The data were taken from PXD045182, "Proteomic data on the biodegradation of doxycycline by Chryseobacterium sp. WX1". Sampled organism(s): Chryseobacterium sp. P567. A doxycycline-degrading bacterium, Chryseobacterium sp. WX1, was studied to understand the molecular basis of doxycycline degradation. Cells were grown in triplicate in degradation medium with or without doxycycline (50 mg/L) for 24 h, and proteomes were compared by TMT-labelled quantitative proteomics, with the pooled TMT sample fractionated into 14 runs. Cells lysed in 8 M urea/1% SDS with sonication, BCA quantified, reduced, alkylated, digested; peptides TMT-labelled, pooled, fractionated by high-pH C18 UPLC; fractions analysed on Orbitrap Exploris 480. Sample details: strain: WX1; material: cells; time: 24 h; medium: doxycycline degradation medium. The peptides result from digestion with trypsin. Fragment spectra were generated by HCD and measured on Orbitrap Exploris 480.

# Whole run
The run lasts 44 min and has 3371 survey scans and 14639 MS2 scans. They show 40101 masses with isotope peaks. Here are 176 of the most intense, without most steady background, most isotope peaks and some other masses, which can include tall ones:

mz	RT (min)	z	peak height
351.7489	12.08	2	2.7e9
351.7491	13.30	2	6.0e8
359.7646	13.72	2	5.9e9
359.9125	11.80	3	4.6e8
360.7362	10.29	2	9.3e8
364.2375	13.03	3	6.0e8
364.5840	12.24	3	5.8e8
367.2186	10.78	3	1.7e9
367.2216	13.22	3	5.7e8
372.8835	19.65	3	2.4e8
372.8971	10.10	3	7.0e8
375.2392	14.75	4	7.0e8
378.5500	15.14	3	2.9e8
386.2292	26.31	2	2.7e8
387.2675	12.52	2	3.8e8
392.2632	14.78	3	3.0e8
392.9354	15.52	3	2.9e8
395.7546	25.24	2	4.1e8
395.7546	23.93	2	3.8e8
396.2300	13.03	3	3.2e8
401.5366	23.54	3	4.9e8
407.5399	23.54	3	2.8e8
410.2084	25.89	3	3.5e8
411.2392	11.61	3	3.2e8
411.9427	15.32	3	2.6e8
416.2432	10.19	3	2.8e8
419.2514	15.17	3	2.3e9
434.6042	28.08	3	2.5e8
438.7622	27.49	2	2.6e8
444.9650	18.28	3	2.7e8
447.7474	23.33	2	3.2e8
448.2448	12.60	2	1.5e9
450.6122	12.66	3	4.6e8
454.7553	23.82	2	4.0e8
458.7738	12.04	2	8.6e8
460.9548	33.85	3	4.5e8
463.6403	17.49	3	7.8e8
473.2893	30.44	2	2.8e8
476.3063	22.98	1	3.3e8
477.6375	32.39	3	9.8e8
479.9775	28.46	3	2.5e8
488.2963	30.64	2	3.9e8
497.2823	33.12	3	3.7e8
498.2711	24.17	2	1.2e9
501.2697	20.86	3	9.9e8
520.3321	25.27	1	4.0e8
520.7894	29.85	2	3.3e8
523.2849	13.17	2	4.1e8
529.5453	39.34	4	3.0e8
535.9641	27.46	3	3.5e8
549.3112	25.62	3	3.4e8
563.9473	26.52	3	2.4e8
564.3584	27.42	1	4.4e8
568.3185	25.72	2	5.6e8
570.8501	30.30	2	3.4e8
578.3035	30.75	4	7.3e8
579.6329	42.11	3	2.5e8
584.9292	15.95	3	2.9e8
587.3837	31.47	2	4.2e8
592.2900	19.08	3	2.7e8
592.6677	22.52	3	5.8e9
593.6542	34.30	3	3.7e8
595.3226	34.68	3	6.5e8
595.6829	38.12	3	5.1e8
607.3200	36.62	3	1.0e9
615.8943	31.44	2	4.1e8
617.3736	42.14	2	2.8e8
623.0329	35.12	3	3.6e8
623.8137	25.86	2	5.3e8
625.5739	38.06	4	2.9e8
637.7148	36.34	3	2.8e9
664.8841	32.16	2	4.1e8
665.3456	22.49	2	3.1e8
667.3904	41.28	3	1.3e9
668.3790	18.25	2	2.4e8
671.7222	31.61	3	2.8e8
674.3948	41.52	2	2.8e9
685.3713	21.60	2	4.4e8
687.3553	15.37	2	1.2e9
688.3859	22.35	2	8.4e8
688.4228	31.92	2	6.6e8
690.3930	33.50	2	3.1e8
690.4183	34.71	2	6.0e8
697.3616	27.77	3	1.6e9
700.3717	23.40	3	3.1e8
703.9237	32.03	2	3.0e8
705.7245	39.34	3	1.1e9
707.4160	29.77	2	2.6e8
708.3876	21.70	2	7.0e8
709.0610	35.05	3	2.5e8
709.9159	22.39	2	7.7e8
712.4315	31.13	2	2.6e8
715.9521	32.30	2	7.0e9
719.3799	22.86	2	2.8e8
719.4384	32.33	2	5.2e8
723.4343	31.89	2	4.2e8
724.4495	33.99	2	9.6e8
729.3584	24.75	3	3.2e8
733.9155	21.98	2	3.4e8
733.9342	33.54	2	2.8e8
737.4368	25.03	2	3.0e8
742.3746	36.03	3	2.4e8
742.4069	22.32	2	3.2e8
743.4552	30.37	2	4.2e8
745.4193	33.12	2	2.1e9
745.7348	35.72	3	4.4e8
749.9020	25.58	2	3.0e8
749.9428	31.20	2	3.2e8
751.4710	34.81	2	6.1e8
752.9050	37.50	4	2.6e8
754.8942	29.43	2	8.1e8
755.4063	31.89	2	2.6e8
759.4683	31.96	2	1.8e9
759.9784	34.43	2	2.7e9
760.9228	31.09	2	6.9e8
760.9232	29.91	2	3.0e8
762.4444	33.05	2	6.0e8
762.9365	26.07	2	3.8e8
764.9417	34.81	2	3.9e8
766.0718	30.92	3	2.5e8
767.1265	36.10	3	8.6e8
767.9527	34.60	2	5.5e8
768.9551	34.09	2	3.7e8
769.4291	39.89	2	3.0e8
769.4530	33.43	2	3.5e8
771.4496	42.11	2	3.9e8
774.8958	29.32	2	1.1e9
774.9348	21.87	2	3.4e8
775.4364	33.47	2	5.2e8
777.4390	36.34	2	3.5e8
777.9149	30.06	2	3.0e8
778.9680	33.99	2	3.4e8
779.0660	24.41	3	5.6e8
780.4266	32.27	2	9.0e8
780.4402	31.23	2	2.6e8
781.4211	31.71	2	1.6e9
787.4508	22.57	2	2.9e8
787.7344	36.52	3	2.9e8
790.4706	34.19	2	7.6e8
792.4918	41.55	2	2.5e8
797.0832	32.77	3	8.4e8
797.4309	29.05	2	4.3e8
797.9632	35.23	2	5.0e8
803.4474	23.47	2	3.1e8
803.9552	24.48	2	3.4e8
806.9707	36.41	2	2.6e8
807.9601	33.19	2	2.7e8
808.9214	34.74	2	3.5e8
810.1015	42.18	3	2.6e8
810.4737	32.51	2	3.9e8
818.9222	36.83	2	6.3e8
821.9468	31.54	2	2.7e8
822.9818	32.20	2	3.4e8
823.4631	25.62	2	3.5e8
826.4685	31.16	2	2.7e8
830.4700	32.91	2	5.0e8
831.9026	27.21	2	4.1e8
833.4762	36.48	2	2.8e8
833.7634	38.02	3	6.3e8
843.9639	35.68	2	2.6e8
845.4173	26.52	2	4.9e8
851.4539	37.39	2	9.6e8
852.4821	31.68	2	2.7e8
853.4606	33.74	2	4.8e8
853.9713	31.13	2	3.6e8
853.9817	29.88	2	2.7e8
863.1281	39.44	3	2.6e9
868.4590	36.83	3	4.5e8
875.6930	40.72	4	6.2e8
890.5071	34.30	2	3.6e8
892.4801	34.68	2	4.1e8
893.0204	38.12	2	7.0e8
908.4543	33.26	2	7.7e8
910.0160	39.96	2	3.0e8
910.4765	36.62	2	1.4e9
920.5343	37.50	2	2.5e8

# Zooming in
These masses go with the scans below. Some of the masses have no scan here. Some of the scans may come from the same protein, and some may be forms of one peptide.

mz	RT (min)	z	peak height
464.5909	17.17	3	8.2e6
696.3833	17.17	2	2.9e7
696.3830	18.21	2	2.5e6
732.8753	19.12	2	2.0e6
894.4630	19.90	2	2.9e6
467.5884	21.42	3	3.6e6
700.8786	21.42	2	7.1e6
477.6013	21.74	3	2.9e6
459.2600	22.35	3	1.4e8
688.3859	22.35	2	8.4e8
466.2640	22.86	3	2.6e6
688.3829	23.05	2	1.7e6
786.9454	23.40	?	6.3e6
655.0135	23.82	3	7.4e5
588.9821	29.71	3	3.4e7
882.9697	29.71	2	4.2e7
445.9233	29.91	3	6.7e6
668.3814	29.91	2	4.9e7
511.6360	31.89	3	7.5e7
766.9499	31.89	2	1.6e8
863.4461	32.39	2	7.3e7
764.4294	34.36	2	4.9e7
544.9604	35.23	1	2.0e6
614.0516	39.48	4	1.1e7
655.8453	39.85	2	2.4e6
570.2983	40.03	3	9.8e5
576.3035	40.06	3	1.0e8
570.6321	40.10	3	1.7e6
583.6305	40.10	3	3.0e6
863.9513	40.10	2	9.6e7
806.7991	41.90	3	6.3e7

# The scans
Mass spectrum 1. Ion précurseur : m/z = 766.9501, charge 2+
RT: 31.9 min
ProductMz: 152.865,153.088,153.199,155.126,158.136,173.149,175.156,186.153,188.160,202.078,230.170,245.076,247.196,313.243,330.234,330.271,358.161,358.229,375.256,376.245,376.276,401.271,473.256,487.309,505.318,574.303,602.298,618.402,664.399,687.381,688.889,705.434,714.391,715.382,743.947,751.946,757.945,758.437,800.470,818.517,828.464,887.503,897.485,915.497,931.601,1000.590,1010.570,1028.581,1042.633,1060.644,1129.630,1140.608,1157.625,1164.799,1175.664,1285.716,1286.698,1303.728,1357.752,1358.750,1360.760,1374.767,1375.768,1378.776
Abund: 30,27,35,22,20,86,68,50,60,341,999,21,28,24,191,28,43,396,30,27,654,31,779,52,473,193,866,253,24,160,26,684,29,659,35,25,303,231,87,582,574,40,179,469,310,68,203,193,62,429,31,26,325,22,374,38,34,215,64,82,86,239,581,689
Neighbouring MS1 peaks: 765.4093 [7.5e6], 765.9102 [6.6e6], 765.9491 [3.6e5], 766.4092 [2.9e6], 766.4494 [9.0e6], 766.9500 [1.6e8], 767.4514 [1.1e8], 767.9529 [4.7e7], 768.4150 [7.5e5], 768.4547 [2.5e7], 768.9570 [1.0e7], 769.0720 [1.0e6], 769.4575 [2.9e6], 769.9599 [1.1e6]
Annotated peaks: 376.276: y1 +K(+229.16) | 505.318: y2 +E | 618.402: y3 +I | 705.434: y4 +S | 818.517: y5 +L | 931.601: y6 +I | 1060.644: y7 +E | 1175.664: y8 +D | 358.229: b1 +(+229.16)-Q | 473.256: b2 +D | 602.298: b3 +E | 715.382: b4 +I | 828.464: b5 +L | 915.497: b6 +S | 1028.581: b7 +I | 1157.625: b8 +E | 487.309: y2-H2O | 1042.633: y7-H2O | 897.485: b6-H2O | 1010.570: b7-H2O | 1140.608: b8-NH3 | 330.234: a1 | 574.303: a3 | 800.470: a5 | 887.503: a6 | 1000.590: a7 | 1129.630: a8 | 757.945: p-H2O++ | 758.437: p-NH3++ | 245.076: int(DE) | 358.161: int(DEI) | 230.170: cleaved tag
Interpretation: (+229.16)-QDEILSIEK(+229.16), 0.99

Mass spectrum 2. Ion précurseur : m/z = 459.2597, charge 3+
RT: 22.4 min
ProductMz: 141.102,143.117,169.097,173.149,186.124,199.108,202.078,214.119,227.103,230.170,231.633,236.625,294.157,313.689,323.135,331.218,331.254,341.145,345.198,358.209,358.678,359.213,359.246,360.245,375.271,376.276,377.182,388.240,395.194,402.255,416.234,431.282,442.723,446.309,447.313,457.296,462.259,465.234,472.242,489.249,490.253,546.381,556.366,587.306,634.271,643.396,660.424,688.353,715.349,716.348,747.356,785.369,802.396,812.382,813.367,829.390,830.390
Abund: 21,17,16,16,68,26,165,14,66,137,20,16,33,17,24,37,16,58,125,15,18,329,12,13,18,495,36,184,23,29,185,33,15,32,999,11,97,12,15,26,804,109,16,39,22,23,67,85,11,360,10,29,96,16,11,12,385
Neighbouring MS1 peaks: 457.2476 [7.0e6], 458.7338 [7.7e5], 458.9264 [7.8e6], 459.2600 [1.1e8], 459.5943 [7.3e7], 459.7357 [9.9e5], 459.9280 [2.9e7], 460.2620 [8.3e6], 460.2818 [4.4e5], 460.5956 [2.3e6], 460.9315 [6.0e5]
Annotated peaks: 376.276: y1 +K(+229.16) | 447.313: y2 +A | 546.381: y3 +V | 660.424: y4 +N | 359.213: b1 +(+229.16)-E | 490.253: b2 +M | 587.306: b3 +P | 716.348: b4 +E | 830.390: b5 +N | 359.246: y1-NH3 | 643.396: y4-NH3 | 472.242: b2-H2O | 812.382: b5-H2O | 813.367: b5-NH3 | 331.218: a1 | 462.259: a2 | 688.353: a4 | 802.396: a5 | 186.124: int(NV-CO) | 199.108: int(PE-CO) | 214.119: int(NV) | 227.103: int(PE) | 323.135: int(PEN-H2O) | 341.145: int(PEN) | 230.170: cleaved tag
Interpretation: (+229.16)-EMPENVAK(+229.16), 0.99

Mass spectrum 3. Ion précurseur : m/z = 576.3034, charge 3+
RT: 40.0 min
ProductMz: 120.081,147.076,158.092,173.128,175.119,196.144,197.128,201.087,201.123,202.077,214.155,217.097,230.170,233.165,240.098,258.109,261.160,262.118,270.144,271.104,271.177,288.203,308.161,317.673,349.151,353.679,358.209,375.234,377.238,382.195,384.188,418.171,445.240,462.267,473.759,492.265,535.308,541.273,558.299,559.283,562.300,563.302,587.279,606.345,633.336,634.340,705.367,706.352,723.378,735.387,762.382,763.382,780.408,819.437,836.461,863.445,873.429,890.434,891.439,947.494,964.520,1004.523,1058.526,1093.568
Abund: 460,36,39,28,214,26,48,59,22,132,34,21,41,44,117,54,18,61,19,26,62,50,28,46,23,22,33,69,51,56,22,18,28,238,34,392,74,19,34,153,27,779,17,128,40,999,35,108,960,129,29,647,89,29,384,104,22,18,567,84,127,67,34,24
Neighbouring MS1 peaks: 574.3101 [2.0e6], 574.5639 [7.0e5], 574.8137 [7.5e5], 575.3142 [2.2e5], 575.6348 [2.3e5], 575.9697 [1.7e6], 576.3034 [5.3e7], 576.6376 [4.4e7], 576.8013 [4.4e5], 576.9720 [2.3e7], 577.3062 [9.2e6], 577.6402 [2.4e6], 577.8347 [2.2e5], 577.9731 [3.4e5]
Annotated peaks: 175.119: y1 +R | 288.203: y2 +I | 375.234: y3 +S | 462.267: y4 +S | 723.378: y6 +FN | 836.461: y7 +L | 964.520: y8 +Q | 1093.568: y9 +E | 377.238: b1 +(+229.16)-F | 492.265: b2 +D | 563.302: b3 +A | 634.340: b4 +A | 763.382: b5 +E | 891.439: b6 +Q | 1004.523: b7 +L | 158.092: y1-NH3 | 271.177: y2-NH3 | 358.209: y3-NH3 | 445.240: y4-NH3 | 558.299: y5-H2O | 559.283: y5-NH3 | 705.367: y6-H2O | 706.352: y6-NH3 | 353.679: y6-NH3++ | 819.437: y7-NH3 | 947.494: y8-NH3 | 473.759: y8-H2O++ | 873.429: b6-H2O | 535.308: a3 | 606.345: a4 | 735.387: a5 | 863.445: a6 | 173.128: int(SI-CO) | 201.087: int(AE) | 201.123: int(SI) | 233.165: int(LF-CO) | 240.098: int(EQ-H2O) | 258.109: int(EQ) | 261.160: int(LF) | 262.118: int(FN) | 349.151: int(FNS) | 120.081: F immonium | 230.170: cleaved tag
Interpretation: (+229.16)-FDAAEQLFNSSIR, 0.99

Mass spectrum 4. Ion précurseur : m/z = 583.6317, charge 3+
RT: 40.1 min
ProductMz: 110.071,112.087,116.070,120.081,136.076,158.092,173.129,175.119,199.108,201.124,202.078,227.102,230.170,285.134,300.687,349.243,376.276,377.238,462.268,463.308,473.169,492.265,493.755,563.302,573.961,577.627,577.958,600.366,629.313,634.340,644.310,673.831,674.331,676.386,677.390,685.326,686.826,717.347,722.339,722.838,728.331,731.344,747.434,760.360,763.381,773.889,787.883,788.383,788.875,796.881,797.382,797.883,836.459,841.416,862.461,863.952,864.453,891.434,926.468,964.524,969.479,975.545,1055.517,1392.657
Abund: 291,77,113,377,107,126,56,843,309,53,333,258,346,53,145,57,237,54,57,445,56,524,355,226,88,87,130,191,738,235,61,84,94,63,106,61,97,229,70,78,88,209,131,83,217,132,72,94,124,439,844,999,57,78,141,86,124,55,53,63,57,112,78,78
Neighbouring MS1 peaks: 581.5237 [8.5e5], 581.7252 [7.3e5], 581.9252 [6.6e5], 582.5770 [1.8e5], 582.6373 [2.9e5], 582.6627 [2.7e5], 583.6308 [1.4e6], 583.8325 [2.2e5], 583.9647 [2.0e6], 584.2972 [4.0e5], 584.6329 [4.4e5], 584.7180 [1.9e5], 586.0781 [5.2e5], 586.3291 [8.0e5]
Compared with scan 3, the neutral mass is about 21.98 Da heavier. Shared peaks include scan 3's b1, b2, b3, b4, y1, y4, y7 and y8.
Annotated peaks: 175.119: y1 +R | 462.268: y4 +SSI | 836.459: y7 +LFN | 964.524: y8 +Q | 629.313: y11++ +AAE(+21.98) | 686.826: y12++ +D | 377.238: b1 +(+229.16)-F | 492.265: b2 +D | 563.302: b3 +A | 634.340: b4 +A | 158.092: y1-NH3 | 349.243: a1 | 577.627: p-H2O+++ | 577.958: p-NH3+++ | 112.087: R-NH3 immonium | 120.081: F immonium | 230.170: cleaved tag
Interpretation: (+229.16)-FDAAEQLFNSSIR + a sodium ion in place of a proton (+21.982 Da) (site open), 0.90

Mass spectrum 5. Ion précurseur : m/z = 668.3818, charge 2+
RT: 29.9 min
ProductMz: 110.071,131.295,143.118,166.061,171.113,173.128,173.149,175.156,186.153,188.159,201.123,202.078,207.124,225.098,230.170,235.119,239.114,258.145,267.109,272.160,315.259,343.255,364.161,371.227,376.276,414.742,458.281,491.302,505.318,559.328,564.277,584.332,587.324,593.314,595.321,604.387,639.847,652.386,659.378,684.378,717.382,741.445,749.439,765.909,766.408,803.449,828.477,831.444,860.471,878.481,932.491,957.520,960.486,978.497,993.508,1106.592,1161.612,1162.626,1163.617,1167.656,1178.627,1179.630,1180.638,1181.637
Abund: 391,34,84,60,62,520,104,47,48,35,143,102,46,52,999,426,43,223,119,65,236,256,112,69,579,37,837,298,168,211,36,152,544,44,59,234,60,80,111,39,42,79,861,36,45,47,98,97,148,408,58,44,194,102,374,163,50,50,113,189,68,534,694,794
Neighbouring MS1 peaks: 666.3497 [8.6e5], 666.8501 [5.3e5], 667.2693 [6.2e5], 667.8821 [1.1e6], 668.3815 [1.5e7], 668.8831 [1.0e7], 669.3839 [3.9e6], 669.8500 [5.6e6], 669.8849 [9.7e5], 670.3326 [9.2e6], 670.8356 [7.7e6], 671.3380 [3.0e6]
Annotated peaks: 376.276: y1 +K(+229.16) | 505.318: y2 +E | 652.386: y3 +F | 749.439: y4 +P | 878.481: y5 +E | 993.508: y6 +D | 343.255: b1 +(+229.16)-I | 458.281: b2 +D | 587.324: b3 +E | 684.378: b4 +P | 831.444: b5 +F | 960.486: b6 +E | 860.471: y5-H2O | 315.259: a1 | 559.328: a3 | 803.449: a5 | 932.491: a6 | 659.378: p-H2O++ | 230.170: cleaved tag
Interpretation: (+229.16)-IDEPFEK(+229.16), 0.99

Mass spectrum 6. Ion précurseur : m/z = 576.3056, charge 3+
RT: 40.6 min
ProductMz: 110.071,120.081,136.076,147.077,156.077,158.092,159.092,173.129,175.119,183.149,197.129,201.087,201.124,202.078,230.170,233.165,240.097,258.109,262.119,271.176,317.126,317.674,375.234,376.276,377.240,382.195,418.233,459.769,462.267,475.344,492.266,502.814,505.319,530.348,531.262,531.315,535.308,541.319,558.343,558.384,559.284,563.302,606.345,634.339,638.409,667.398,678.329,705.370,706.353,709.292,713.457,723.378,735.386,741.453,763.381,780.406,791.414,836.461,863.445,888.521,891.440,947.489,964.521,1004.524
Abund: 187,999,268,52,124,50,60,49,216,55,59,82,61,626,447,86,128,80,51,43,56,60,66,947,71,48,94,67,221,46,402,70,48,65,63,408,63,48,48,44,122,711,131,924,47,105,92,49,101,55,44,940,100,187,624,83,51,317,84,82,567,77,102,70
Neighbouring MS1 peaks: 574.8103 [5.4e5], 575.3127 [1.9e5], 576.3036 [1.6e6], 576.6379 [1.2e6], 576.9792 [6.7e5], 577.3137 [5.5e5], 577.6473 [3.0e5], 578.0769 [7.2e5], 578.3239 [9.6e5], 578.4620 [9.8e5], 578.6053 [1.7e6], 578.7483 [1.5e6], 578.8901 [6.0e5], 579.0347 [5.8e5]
Same precursor as scan 3. Shared peaks include that scan's b6, b7, y1, y3, y4, y6, y7 and y8.
Annotated peaks: 175.119: y1 +R | 375.234: y3 +SI | 462.267: y4 +S | 723.378: y6 +FN | 836.461: y7 +L | 964.521: y8 +Q | 377.240: b1 +(+229.16)-F | 492.266: b2 +D | 563.302: b3 +A | 634.339: b4 +A | 763.381: b5 +E | 891.440: b6 +Q | 1004.524: b7 +L | 158.092: y1-NH3 | 271.176: y2-NH3 | 559.284: y5-NH3 | 705.370: y6-H2O | 706.353: y6-NH3 | 947.489: y8-NH3 | 535.308: a3 | 606.345: a4 | 735.386: a5 | 863.445: a6 | 173.129: int(SI-CO) | 201.087: int(AE) | 201.124: int(SI) | 240.097: int(EQ-H2O) | 258.109: int(EQ) | 262.119: int(FN) | 120.081: F immonium | 230.170: cleaved tag
Interpretation: (+229.16)-FDAAEQLFNSSIR, 0.99

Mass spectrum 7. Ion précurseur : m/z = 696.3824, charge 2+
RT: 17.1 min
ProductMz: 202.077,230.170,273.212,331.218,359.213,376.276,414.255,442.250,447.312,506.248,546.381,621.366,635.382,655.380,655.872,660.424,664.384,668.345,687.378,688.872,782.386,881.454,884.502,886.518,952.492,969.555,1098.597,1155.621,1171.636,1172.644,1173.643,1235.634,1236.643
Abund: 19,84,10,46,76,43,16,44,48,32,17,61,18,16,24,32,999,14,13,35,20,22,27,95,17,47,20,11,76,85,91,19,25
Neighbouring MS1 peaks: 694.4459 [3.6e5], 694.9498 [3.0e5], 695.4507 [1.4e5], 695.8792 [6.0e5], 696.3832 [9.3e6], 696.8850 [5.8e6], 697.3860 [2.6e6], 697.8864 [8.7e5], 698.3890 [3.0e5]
Against scan 2, the neutral mass is about 15.99 Da heavier. Recurring here: scan 2's b1, y1, y2, y3 and y4. Shifted by that mass: that scan's b2 to 506.248.
Annotated peaks: 376.276: y1 +K(+229.16) | 447.312: y2 +A | 546.381: y3 +V | 660.424: y4 +N | 886.518: y6 +PE | 359.213: b1 +(+229.16)-E | 506.248: b2 +M(+15.99) | 969.555: y7-CH4SO | 442.250: b2-CH4SO | 668.345: b4-CH4SO | 782.386: b5-CH4SO | 881.454: b6-CH4SO | 952.492: b7-CH4SO | 331.218: a1 | 664.384: p-CH4SO++ | 687.378: p-H2O++ | 230.170: cleaved tag
Interpretation: (+229.16)-EM(+15.99)PENVAK(+229.16), 0.99

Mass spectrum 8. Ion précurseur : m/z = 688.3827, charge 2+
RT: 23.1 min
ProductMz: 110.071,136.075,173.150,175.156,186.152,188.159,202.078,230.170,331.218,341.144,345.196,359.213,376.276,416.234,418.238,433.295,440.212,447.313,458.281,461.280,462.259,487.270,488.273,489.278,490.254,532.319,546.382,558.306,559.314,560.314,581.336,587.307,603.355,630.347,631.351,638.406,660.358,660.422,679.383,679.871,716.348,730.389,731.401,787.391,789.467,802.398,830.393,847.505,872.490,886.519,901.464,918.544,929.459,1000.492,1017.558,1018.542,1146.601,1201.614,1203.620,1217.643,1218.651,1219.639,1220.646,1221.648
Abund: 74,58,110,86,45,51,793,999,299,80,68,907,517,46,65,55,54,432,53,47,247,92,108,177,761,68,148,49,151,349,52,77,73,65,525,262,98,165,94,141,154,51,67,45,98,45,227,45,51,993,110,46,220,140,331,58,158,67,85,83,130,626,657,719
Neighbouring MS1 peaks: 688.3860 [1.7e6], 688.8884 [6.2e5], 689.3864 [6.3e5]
The same neutral mass as scan 2, at another charge. Recurring here: scan 2's b2, b3, b4, b5, y1, y2, y3 and y4.
Annotated peaks: 376.276: y1 +K(+229.16) | 447.313: y2 +A | 546.382: y3 +V | 660.422: y4 +N | 789.467: y5 +E | 886.519: y6 +P | 1017.558: y7 +M | 359.213: b1 +(+229.16)-E | 490.254: b2 +M | 587.307: b3 +P | 716.348: b4 +E | 830.393: b5 +N | 929.459: b6 +V | 1000.492: b7 +A | 331.218: a1 | 462.259: a2 | 559.314: a3 | 802.398: a5 | 901.464: a6 | 679.383: p-H2O++ | 679.871: p-NH3++ | 341.144: int(PEN) | 440.212: int(PENV) | 230.170: cleaved tag
Interpretation: (+229.16)-EMPENVAK(+229.16), 0.90

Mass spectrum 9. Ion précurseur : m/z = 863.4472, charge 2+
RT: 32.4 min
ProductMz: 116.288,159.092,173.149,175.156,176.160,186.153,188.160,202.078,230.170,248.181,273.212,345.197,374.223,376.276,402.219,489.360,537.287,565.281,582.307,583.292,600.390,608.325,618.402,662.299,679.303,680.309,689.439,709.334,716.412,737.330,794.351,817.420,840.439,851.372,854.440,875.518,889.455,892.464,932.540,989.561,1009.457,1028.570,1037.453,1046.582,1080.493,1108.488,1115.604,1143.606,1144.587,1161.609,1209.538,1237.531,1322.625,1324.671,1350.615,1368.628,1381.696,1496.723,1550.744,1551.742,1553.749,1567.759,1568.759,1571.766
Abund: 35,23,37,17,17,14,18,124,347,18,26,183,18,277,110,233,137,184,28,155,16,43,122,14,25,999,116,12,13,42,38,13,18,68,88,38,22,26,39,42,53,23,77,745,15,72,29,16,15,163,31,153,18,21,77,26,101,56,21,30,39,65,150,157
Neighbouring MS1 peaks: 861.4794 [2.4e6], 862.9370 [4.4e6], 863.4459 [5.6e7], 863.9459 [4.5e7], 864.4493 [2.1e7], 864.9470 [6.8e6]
Annotated peaks: 376.276: y1 +K(+229.16) | 489.360: y2 +L | 618.402: y3 +E | 689.439: y4 +A | 875.518: y5 +W | 932.540: y6 +G | 989.561: y7 +G | 1046.582: y8 +G | 1161.609: y9 +N(+0.98) | 1324.671: y10 +Y | 1381.696: y11 +G | 345.197: b1 +(+229.16)-D | 402.219: b2 +G | 565.281: b3 +Y | 680.309: b4 +N(+0.98) | 737.330: b5 +G | 794.351: b6 +G | 851.372: b7 +G | 1037.453: b8 +W | 1108.488: b9 +A | 1237.531: b10 +E | 1350.615: b11 +L | 600.390: y3-H2O | 1028.570: y8-H2O | 1143.606: y9-H2O | 1144.587: y9-NH3 | 662.299: b4-H2O | 374.223: a2 | 537.287: a3 | 709.334: a5 | 1009.457: a8 | 1080.493: a9 | 1209.538: a10 | 1322.625: a11 | 854.440: p-H2O++ | 159.092: W immonium | 230.170: cleaved tag
Interpretation: (+229.16)-DGYN(+0.98)GGGWAELK(+229.16), 0.99

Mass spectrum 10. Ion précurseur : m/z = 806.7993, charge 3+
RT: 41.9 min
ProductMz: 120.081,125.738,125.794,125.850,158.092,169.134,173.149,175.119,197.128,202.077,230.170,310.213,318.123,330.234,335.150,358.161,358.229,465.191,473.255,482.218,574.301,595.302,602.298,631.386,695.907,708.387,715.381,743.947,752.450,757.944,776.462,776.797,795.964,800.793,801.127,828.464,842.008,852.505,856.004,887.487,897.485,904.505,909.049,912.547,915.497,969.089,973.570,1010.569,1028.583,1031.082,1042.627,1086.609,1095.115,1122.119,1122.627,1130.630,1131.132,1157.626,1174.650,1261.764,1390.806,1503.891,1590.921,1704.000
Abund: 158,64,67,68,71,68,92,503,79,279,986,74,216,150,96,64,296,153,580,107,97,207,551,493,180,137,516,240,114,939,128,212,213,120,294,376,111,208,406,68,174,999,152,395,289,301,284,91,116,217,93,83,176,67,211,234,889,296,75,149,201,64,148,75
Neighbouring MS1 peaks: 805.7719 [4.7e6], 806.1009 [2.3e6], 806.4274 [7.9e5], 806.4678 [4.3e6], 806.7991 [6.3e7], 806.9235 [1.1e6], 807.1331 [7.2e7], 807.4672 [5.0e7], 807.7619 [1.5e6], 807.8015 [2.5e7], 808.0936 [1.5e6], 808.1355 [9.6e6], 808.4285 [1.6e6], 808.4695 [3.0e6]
Annotated peaks: 175.119: y1 +R | 335.150: y2 +C(+57.02) | 482.218: y3 +F | 595.302: y4 +I | 708.387: y5 +I | 904.505: y7 +PV | 1261.764: y8 +K(+229.16) | 631.386: y8++ | 1390.806: y9 +E | 695.907: y9++ | 1503.891: y10 +I | 752.450: y10++ | 1590.921: y11 +S | 795.964: y11++ | 1704.000: y12 +L | 852.505: y12++ | 909.049: y13++ +I | 973.570: y14++ +E | 1031.082: y15++ +D | 358.229: b1 +(+229.16)-Q | 473.255: b2 +D | 602.298: b3 +E | 715.381: b4 +I | 828.464: b5 +L | 915.497: b6 +S | 1028.583: b7 +I | 1157.626: b8 +E | 757.944: b9++ +K(+229.16) | 856.004: b11++ +PV | 912.547: b12++ +I | 969.089: b13++ +I | 1042.627: b14++ +F | 158.092: y1-NH3 | 318.123: y2-NH3 | 465.191: y3-NH3 | 887.487: y7-NH3 | 897.485: b6-H2O | 1010.569: b7-H2O | 330.234: a1 | 574.301: a3 | 800.793: p-H2O+++ | 801.127: p-NH3+++ | 169.134: int(PV-CO) | 197.128: int(PV) | 310.213: int(PVI) | 358.161: int(DEI) | 120.081: F immonium | 230.170: cleaved tag
Interpretation: (+229.16)-QDEILSIEK(+229.16)PVIIFC(+57.02)R, 0.50; (+229.16)-QDEILSIEK(+229.16)PVILFC(+57.02)R, 0.50
Leucine and isoleucine cannot be told apart here.

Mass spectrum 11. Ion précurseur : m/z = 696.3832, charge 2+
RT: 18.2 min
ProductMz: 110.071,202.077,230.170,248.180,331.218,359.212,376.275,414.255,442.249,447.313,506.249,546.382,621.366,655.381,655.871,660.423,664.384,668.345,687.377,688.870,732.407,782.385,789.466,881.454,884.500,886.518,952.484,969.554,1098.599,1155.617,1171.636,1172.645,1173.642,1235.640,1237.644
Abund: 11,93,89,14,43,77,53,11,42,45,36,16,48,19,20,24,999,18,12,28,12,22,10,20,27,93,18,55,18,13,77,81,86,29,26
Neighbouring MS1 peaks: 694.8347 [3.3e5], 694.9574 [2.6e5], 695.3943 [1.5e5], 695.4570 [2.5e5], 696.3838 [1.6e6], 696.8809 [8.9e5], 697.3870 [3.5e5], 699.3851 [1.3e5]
Same precursor as scan 7. Recurring here: scan 7's b1, b2, y1, y2, y3, y4 and y6.
Annotated peaks: 376.275: y1 +K(+229.16) | 447.313: y2 +A | 546.382: y3 +V | 660.423: y4 +N | 789.466: y5 +E | 886.518: y6 +P | 359.212: b1 +(+229.16)-E | 506.249: b2 +M(+15.99) | 969.554: y7-CH4SO | 442.249: b2-CH4SO | 668.345: b4-CH4SO | 782.385: b5-CH4SO | 881.454: b6-CH4SO | 331.218: a1 | 664.384: p-CH4SO++ | 687.377: p-H2O++ | 230.170: cleaved tag
Interpretation: (+229.16)-EM(+15.99)PENVAK(+229.16), 0.99

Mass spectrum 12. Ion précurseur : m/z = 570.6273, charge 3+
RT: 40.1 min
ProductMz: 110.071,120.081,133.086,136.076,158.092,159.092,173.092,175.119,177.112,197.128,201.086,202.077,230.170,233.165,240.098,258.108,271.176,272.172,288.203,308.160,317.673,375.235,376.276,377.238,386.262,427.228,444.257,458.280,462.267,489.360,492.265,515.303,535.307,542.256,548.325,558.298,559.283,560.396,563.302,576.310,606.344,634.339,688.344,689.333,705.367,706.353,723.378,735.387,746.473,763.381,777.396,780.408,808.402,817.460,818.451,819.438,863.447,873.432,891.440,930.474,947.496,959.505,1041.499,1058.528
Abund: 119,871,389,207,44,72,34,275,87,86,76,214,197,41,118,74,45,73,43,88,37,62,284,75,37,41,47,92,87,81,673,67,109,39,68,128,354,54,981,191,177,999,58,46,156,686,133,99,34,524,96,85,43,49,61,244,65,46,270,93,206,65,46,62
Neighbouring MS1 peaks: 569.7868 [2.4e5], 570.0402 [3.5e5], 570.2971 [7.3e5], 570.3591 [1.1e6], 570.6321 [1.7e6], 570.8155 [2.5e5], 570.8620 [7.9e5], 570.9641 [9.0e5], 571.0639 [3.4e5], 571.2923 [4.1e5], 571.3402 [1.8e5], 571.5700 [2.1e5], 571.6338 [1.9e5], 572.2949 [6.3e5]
Annotated peaks: none
Interpretation: none found

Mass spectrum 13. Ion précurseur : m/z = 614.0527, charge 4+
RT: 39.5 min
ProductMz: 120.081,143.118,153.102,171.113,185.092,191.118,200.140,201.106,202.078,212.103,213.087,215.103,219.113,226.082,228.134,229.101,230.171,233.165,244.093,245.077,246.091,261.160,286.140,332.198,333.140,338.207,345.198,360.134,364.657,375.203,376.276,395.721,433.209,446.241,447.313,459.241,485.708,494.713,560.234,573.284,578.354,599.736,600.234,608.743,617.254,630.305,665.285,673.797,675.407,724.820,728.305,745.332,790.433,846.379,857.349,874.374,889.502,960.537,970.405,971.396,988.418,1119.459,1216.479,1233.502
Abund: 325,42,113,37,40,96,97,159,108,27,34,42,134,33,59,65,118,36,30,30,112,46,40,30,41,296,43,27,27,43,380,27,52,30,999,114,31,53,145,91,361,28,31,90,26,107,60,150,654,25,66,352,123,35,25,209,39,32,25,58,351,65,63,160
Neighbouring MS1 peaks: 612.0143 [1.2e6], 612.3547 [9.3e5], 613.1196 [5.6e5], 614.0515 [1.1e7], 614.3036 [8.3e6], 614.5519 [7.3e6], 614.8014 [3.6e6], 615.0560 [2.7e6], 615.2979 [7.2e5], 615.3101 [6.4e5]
Annotated peaks: 376.276: y1 +K(+229.16) | 447.313: y2 +A | 578.354: y3 +M | 675.407: y4 +P | 338.207: y4++ | 790.433: y5 +D | 395.721: y5++ | 889.502: y6 +V | 960.537: y7 +A | 345.198: b1 +(+229.16)-D | 459.241: b2 +N | 573.284: b3 +N | 630.305: b4 +G | 745.332: b5 +D | 874.374: b6 +E | 988.418: b7 +N | 1119.459: b8 +M | 1233.502: b9 +N | 728.305: b5-NH3 | 857.349: b6-NH3 | 970.405: b7-H2O | 971.396: b7-NH3 | 1216.479: b9-NH3 | 846.379: a6 | 143.118: int(AV-CO) | 171.113: int(AV) | 185.092: int(DP-CO) | 191.118: int(FA-CO) | 200.140: int(NI-CO) | 201.106: int(PM-CO) | 213.087: int(DP) | 215.103: int(VD) | 219.113: int(FA) | 226.082: int(EN-H2O) | 228.134: int(NI) | 229.101: int(PM) | 233.165: int(IF-CO) | 244.093: int(EN) | 245.077: int(DE) | 246.091: int(NM) | 261.160: int(IF) | 286.140: int(AVD) | 332.198: int(IFA) | 360.134: int(NMN) | 375.203: int(NIF) | 433.209: int(FAVD) | 446.241: int(NIFA) | 120.081: F immonium | 230.171: cleaved tag
Interpretation: (+229.16)-DNNGDENMNIFAVDPMAK(+229.16), 0.99

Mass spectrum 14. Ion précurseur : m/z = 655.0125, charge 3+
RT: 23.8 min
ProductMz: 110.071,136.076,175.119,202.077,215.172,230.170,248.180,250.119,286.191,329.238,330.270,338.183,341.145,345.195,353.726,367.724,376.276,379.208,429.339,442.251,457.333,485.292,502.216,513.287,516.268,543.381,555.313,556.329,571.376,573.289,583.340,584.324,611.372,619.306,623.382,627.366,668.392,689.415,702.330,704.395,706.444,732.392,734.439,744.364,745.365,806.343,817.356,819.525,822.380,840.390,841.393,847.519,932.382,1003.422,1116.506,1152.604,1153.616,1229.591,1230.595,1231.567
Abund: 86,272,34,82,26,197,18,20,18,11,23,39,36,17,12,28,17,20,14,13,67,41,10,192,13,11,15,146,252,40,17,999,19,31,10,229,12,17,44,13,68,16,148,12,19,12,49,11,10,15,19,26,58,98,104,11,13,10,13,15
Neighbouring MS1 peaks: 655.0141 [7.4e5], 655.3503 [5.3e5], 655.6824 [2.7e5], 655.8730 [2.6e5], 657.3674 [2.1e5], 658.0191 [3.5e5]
Annotated peaks: 175.119: y1 +R | 379.208: y3 +GF | 516.268: y4 +H | 573.289: y5 +G | 702.330: y6 +E | 817.356: y7 +D | 932.382: y8 +D | 1003.422: y9 +A | 502.216: y9++ | 1116.506: y10 +L | 1229.591: y11 +I | 457.333: b2 +K(+229.16)V | 571.376: b3 +N | 286.191: b3++ | 734.439: b4 +Y | 367.724: b4++ | 847.519: b5 +I | 330.270: a1 | 429.339: a2 | 543.381: a3 | 706.444: a4 | 819.525: a5 | 110.071: H immonium | 136.076: Y immonium | 230.170: cleaved tag | 1230.595: y11 isotope
Interpretation: K(+229.16)VNYILADDEGHGFR, 0.99

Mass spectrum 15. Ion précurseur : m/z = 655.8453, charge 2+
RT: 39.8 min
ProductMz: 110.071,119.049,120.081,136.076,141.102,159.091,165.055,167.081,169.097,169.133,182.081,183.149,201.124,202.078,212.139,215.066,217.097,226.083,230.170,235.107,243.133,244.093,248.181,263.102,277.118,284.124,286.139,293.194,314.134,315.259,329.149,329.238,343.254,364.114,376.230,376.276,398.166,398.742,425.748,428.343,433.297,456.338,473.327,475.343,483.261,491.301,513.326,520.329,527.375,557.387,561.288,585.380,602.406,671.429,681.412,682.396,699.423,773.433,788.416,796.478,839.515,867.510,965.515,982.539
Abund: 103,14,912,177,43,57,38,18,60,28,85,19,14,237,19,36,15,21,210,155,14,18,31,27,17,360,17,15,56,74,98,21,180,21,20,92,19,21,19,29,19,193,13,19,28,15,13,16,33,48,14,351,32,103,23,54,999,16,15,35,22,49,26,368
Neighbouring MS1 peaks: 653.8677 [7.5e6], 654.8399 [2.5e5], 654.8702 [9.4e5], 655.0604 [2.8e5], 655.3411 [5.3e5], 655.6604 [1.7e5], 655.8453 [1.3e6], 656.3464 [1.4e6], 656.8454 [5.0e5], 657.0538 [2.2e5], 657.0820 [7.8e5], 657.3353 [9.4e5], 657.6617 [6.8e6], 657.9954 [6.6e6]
Annotated peaks: 182.081: y1 +Y | 329.149: y2 +F | 343.254: b1 +(+229.16)-L | 456.338: b2 +I | 585.380: b3 +E | 699.423: b4 +N | 796.478: b5 +P | 867.510: b6 +A | 982.539: b7 +D | 681.412: b4-H2O | 682.396: b4-NH3 | 965.515: b7-NH3 | 315.259: a1 | 428.343: a2 | 557.387: a3 | 671.429: a4 | 839.515: a6 | 141.102: int(PA-CO) | 169.097: int(PA) | 226.083: int(EN-H2O) | 235.107: int(DF-CO) | 243.133: int(IE) | 244.093: int(EN) | 263.102: int(DF) | 284.124: int(PAD) | 398.166: int(NPAD) | 120.081: F immonium | 136.076: Y immonium | 230.170: cleaved tag
Interpretation: (+229.16)-LIENPADFY, 0.99

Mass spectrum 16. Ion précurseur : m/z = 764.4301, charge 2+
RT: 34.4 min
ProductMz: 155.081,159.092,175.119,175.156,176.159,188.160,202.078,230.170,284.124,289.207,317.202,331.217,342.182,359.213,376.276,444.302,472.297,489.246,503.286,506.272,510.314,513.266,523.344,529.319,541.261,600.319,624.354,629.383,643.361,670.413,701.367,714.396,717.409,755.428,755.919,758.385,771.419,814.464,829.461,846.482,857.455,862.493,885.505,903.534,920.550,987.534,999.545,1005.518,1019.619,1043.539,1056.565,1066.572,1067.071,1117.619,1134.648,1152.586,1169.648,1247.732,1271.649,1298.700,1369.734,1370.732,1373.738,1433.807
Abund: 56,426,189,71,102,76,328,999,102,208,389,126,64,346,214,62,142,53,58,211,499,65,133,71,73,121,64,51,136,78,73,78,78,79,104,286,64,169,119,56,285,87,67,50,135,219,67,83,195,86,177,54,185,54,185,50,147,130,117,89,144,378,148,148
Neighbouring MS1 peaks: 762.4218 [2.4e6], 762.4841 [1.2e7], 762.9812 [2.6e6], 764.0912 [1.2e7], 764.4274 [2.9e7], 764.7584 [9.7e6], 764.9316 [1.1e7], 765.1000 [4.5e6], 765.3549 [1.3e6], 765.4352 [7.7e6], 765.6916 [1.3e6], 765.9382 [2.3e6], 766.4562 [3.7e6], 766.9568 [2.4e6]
Annotated peaks: 376.276: y1 +K(+229.16) | 523.344: y2 +F | 670.413: y3 +F | 814.464: y5 +GS | 885.505: y6 +A | 999.545: y7 +N | 1056.565: y8 +G | 1169.648: y9 +I | 359.213: b1 +(+229.16)-E | 472.297: b2 +I | 529.319: b3 +G | 643.361: b4 +N | 714.396: b5 +A | 771.419: b6 +G | 1005.518: b8 +SF | 1152.586: b9 +F | 331.217: a1 | 444.302: a2 | 755.428: p-H2O++ | 755.919: p-NH3++ | 230.170: cleaved tag
Interpretation: (+229.16)-EIGNAGSFFK(+229.16), 0.99

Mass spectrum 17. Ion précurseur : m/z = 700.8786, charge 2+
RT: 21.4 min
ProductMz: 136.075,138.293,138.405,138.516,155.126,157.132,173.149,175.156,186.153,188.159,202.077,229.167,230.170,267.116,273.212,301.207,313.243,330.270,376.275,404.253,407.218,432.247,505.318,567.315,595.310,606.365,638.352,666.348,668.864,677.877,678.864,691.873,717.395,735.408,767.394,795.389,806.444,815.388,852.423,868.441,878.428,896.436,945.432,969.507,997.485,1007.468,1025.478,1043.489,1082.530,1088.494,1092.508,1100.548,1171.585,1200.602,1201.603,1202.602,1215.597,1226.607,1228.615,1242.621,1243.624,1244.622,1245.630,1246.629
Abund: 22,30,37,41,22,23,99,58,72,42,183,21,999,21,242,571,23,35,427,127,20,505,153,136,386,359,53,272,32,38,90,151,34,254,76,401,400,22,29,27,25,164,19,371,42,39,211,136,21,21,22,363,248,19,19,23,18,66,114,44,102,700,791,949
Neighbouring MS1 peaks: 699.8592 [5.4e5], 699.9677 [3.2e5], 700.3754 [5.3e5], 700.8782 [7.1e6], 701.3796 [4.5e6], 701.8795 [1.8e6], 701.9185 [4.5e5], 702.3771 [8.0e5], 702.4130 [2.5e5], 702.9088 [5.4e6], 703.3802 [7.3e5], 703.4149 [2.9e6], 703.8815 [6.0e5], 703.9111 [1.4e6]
Annotated peaks: 376.275: y1 +K(+229.16) | 505.318: y2 +E | 606.365: y3 +T | 735.408: y4 +E | 806.444: y5 +A | 969.507: y6 +Y | 1100.548: y7 +M | 301.207: b1 +(+229.16)-A | 432.247: b2 +M | 595.310: b3 +Y | 666.348: b4 +A | 795.389: b5 +E | 896.436: b6 +T | 1025.478: b7 +E | 717.395: y4-H2O | 1082.530: y7-H2O | 878.428: b6-H2O | 1007.468: b7-H2O | 273.212: a1 | 404.253: a2 | 567.315: a3 | 638.352: a4 | 767.394: a5 | 868.441: a6 | 997.485: a7 | 691.873: p-H2O++ | 136.075: Y immonium | 230.170: cleaved tag
Interpretation: (+229.16)-AMYAETEK(+229.16), 0.99

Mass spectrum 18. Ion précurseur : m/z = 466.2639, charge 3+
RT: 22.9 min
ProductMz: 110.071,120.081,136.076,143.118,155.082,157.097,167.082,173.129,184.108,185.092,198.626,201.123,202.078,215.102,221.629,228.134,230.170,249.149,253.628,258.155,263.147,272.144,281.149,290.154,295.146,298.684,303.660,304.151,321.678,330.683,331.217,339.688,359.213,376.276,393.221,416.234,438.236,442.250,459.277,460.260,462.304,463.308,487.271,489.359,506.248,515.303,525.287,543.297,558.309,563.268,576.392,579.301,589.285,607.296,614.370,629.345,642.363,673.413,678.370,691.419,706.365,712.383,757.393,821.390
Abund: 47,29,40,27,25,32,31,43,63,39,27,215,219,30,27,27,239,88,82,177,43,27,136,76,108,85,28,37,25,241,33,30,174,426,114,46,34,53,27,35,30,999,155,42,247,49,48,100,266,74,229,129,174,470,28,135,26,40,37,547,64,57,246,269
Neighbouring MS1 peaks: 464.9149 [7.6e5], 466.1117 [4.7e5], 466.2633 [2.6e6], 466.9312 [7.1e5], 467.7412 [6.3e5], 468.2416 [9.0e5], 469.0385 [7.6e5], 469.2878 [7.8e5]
Annotated peaks: 376.276: y1 +K(+229.16) | 463.308: y2 +S | 576.392: y3 +I | 691.419: y4 +D | 359.213: b1 +(+229.16)-E | 506.248: b2 +M(+15.99) | 607.296: b3 +T | 706.365: b4 +V | 821.390: b5 +D | 673.413: y4-H2O | 442.250: b2-CH4SO | 543.297: b3-CH4SO | 589.285: b3-H2O | 642.363: b4-CH4SO | 757.393: b5-CH4SO | 331.217: a1 | 579.301: a3 | 678.370: a4 | 460.260: p-H2O+++ | 173.129: int(TV-CO) | 201.123: int(TV) | 215.102: int(VD) | 230.170: cleaved tag
Interpretation: (+229.16)-EM(+15.99)TVDISK(+229.16), 0.99

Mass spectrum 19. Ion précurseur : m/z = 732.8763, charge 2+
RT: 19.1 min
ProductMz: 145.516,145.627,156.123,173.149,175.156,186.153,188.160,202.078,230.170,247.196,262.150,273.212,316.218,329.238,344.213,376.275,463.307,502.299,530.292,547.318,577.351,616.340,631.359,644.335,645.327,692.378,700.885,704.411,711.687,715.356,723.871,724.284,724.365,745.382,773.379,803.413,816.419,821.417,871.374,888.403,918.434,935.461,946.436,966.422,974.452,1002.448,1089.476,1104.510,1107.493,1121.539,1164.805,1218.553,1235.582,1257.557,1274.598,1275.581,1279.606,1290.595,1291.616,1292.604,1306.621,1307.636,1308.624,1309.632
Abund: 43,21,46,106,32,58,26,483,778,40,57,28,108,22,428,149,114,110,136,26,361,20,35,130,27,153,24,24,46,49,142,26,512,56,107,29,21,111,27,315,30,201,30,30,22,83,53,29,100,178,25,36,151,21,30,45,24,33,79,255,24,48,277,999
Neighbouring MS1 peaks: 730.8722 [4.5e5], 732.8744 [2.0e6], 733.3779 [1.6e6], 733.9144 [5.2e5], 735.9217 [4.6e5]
Annotated peaks: 376.275: y1 +K(+229.16) | 463.307: y2 +S | 577.351: y3 +N | 692.378: y4 +D | 821.417: y5 +E | 935.461: y6 +N | 1121.539: y7 +W | 344.213: b1 +(+229.16)-N | 530.292: b2 +W | 644.335: b3 +N | 773.379: b4 +E | 888.403: b5 +D | 1002.448: b6 +N | 1089.476: b7 +S | 803.413: y5-H2O | 918.434: y6-NH3 | 1104.510: y7-NH3 | 871.374: b5-NH3 | 316.218: a1 | 502.299: a2 | 616.340: a3 | 745.382: a4 | 974.452: a6 | 723.871: p-H2O++ | 724.365: p-NH3++ | 230.170: cleaved tag
Interpretation: (+229.16)-NWNEDNSK(+229.16), 0.99

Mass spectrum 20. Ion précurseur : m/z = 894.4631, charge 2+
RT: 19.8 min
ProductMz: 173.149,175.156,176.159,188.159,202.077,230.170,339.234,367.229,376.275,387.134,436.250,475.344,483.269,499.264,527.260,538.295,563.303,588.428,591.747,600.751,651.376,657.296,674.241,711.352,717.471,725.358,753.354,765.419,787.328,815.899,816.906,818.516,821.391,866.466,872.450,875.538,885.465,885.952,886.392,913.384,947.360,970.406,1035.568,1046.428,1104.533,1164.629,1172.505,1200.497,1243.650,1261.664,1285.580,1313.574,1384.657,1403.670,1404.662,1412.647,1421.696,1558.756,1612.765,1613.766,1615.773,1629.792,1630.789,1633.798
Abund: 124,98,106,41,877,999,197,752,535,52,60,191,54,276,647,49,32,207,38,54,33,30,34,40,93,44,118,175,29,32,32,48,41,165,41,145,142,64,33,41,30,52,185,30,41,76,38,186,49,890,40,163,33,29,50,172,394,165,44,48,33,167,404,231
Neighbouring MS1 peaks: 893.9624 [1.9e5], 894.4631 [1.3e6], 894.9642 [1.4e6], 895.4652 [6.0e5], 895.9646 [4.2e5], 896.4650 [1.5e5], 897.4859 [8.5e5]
Annotated peaks: 376.275: y1 +K(+229.16) | 475.344: y2 +V | 588.428: y3 +L | 717.471: y4 +E | 818.516: y5 +T | 875.538: y6 +G | 1035.568: y7 +C(+57.02) | 1261.664: y9 +PE | 1421.696: y10 +C(+57.02) | 711.352: y10++ | 367.229: b1 +(+229.16)-H | 527.260: b2 +C(+57.02) | 753.354: b4 +PE | 913.384: b5 +C(+57.02) | 970.406: b6 +G | 1200.497: b8 +TE | 600.751: b8++ | 1313.574: b9 +L | 657.296: b9++ | 1412.647: b10 +V | 1243.650: y9-H2O | 1404.662: y10-NH3 | 591.747: b8-H2O++ | 339.234: a1 | 499.264: a2 | 725.358: a4 | 1172.505: a8 | 1285.580: a9 | 1384.657: a10 | 885.465: p-H2O++ | 885.952: p-NH3++ | 387.134: int(C(+57.02)PE) | 674.241: int(PEC(+57.02)GTE) | 230.170: cleaved tag
Interpretation: (+229.16)-HC(+57.02)PEC(+57.02)GTELVK(+229.16), 0.99

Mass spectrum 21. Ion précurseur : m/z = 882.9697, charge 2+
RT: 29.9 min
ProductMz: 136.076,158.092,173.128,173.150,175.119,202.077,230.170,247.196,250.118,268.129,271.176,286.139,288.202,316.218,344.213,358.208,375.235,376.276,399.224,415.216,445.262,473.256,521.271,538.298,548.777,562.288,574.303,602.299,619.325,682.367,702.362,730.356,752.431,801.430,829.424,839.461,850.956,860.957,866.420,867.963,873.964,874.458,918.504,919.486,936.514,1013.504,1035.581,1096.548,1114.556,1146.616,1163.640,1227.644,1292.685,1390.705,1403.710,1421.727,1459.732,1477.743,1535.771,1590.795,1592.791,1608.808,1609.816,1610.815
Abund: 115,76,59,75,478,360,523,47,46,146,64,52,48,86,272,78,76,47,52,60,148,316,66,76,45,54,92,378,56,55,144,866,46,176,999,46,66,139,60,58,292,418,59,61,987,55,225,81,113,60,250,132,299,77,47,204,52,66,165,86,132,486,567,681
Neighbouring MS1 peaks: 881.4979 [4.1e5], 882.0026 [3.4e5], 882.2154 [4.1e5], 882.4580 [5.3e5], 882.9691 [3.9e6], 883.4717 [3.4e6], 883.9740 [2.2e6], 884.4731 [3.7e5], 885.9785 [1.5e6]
Annotated peaks: 175.119: y1 +R | 288.202: y2 +I | 375.235: y3 +S | 538.298: y4 +Y | 752.431: y6 +TL | 839.461: y7 +S | 936.514: y8 +P | 1035.581: y9 +V | 1163.640: y10 +Q | 1292.685: y11 +E | 1421.727: y12 +E | 344.213: b1 +(+229.16)-N | 473.256: b2 +E | 602.299: b3 +E | 730.356: b4 +Q | 829.424: b5 +V | 1013.504: b7 +PS | 1114.556: b8 +T | 1227.644: b9 +L | 1390.705: b10 +Y | 1477.743: b11 +S | 158.092: y1-NH3 | 271.176: y2-NH3 | 358.208: y3-NH3 | 521.271: y4-NH3 | 918.504: y8-H2O | 919.486: y8-NH3 | 1146.616: y10-NH3 | 1403.710: y12-H2O | 702.362: y12-H2O++ | 1096.548: b8-H2O | 1459.732: b11-H2O | 316.218: a1 | 445.262: a2 | 574.303: a3 | 801.430: a5 | 873.964: p-H2O++ | 874.458: p-NH3++ | 268.129: int(PST-H2O) | 286.139: int(PST) | 399.224: int(PSTL) | 562.288: int(PSTLY) | 136.076: Y immonium | 230.170: cleaved tag
Interpretation: (+229.16)-NEEQVPSTLYSIR, 0.99

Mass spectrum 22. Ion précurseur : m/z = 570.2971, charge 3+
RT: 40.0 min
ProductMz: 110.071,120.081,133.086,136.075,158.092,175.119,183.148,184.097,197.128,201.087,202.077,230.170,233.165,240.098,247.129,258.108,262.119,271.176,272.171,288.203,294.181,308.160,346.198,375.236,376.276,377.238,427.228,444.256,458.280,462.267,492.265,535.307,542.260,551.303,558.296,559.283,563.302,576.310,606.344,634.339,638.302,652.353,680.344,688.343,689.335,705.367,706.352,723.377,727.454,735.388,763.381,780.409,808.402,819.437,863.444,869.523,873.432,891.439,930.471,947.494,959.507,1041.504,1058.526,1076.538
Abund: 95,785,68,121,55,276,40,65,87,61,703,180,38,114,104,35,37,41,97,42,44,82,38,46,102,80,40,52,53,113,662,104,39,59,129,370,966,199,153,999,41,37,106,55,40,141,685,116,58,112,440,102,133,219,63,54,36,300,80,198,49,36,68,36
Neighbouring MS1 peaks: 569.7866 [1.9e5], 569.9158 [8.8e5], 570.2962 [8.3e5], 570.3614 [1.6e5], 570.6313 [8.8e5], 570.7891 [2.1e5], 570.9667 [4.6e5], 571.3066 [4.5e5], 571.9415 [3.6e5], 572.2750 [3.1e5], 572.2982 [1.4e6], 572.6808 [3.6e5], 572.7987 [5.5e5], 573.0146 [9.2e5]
Annotated peaks: none
Interpretation: no confident match

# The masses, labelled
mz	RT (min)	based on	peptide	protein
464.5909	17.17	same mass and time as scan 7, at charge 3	(+229.16)-EM(+15.99)PENVAK(+229.16)	S9 family peptidase (A0A411DMX8)
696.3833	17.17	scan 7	(+229.16)-EM(+15.99)PENVAK(+229.16)	S9 family peptidase (A0A411DMX8)
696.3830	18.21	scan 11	(+229.16)-EM(+15.99)PENVAK(+229.16)	S9 family peptidase (A0A411DMX8)
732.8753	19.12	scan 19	(+229.16)-NWNEDNSK(+229.16)	S9 family peptidase (A0A411DMX8)
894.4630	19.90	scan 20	(+229.16)-HC(+57.02)PEC(+57.02)GTELVK(+229.16)	ligA
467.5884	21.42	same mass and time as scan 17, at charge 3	(+229.16)-AMYAETEK(+229.16)	S9 family peptidase (A0A411DMX8)
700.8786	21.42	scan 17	(+229.16)-AMYAETEK(+229.16)	S9 family peptidase (A0A411DMX8)
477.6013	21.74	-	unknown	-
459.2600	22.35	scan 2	(+229.16)-EMPENVAK(+229.16)	S9 family peptidase (A0A411DMX8)
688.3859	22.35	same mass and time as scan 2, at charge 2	(+229.16)-EMPENVAK(+229.16)	S9 family peptidase (A0A411DMX8)
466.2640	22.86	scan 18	(+229.16)-EM(+15.99)TVDISK(+229.16)	S9 family peptidase (A0A411DMX8)
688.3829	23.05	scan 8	(+229.16)-EMPENVAK(+229.16)	S9 family peptidase (A0A411DMX8)
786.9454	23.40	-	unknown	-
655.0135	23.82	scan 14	K(+229.16)VNYILADDEGHGFR	S9 family peptidase (A0A411DMX8)
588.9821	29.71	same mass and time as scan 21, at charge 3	(+229.16)-NEEQVPSTLYSIR	Taurine catabolism dioxygenase TauD (A0A411DMK7)
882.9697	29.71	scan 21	(+229.16)-NEEQVPSTLYSIR	Taurine catabolism dioxygenase TauD (A0A411DMK7)
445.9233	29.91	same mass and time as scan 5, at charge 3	(+229.16)-IDEPFEK(+229.16)	S9 family peptidase (A0A411DMX8)
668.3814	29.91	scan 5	(+229.16)-IDEPFEK(+229.16)	S9 family peptidase (A0A411DMX8)
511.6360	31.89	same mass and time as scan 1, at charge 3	(+229.16)-QDEILSIEK(+229.16)	Rhodanese-like domain-containing protein (A0A411DQU1)
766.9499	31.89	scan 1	(+229.16)-QDEILSIEK(+229.16)	Rhodanese-like domain-containing protein (A0A411DQU1)
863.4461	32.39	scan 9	(+229.16)-DGYN(+0.98)GGGWAELK(+229.16)	Rhodanese-like domain-containing protein (A0A411DQU1)
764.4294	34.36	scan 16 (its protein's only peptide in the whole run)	(+229.16)-EIGNAGSFFK(+229.16)	murB (or a close relative) (rests on one peptide)
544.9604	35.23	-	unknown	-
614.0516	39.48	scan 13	(+229.16)-DNNGDENMNIFAVDPMAK(+229.16)	a variant or close relative of S9 family peptidase (A0A411DMX8)
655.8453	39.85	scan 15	(+229.16)-LIENPADFY	ligA
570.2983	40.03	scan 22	unknown	-
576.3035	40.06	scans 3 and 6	(+229.16)-FDAAEQLFNSSIR	Taurine catabolism dioxygenase TauD (A0A411DMK7)
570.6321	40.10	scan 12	unknown	-
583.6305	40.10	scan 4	(+229.16)-FDAAEQLFNSSIR and a sodium ion in place of a proton (+21.982 Da), position not fixed by the fragments	Taurine catabolism dioxygenase TauD (A0A411DMK7)
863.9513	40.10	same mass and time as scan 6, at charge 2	(+229.16)-FDAAEQLFNSSIR	Taurine catabolism dioxygenase TauD (A0A411DMK7)
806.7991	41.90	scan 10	(+229.16)-QDEILSIEK(+229.16)PVIIFC(+57.02)R (I or L uncertain)	Rhodanese-like domain-containing protein (A0A411DQU1)

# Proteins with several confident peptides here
- Scans 1, 9 and 10: 3 peptides of Rhodanese-like domain-containing protein (EU348_16500, A0A411DQU1, Chryseobacterium indologenes). These scans cover residues 44-59 and 78-89 of its 99 residues.
- Scans 2, 5, 7, 8, 11, 13, 14, 17, 18 and 19: 7 peptides of S9 family peptidase (EU348_11230, A0A411DMX8, Chryseobacterium indologenes) or of its close relatives.
- Scans 3, 4, 6 and 21: 2 peptides of Taurine catabolism dioxygenase TauD (EU348_10555, A0A411DMK7, Chryseobacterium indologenes). These scans cover residues 190-202 and 252-264 of its 365 residues.
- Scans 15 and 20: 2 peptides of DNA ligase (ligA, A0A411DR48, Chryseobacterium indologenes). These scans cover residues 403-413 and 463-471 of its 668 residues.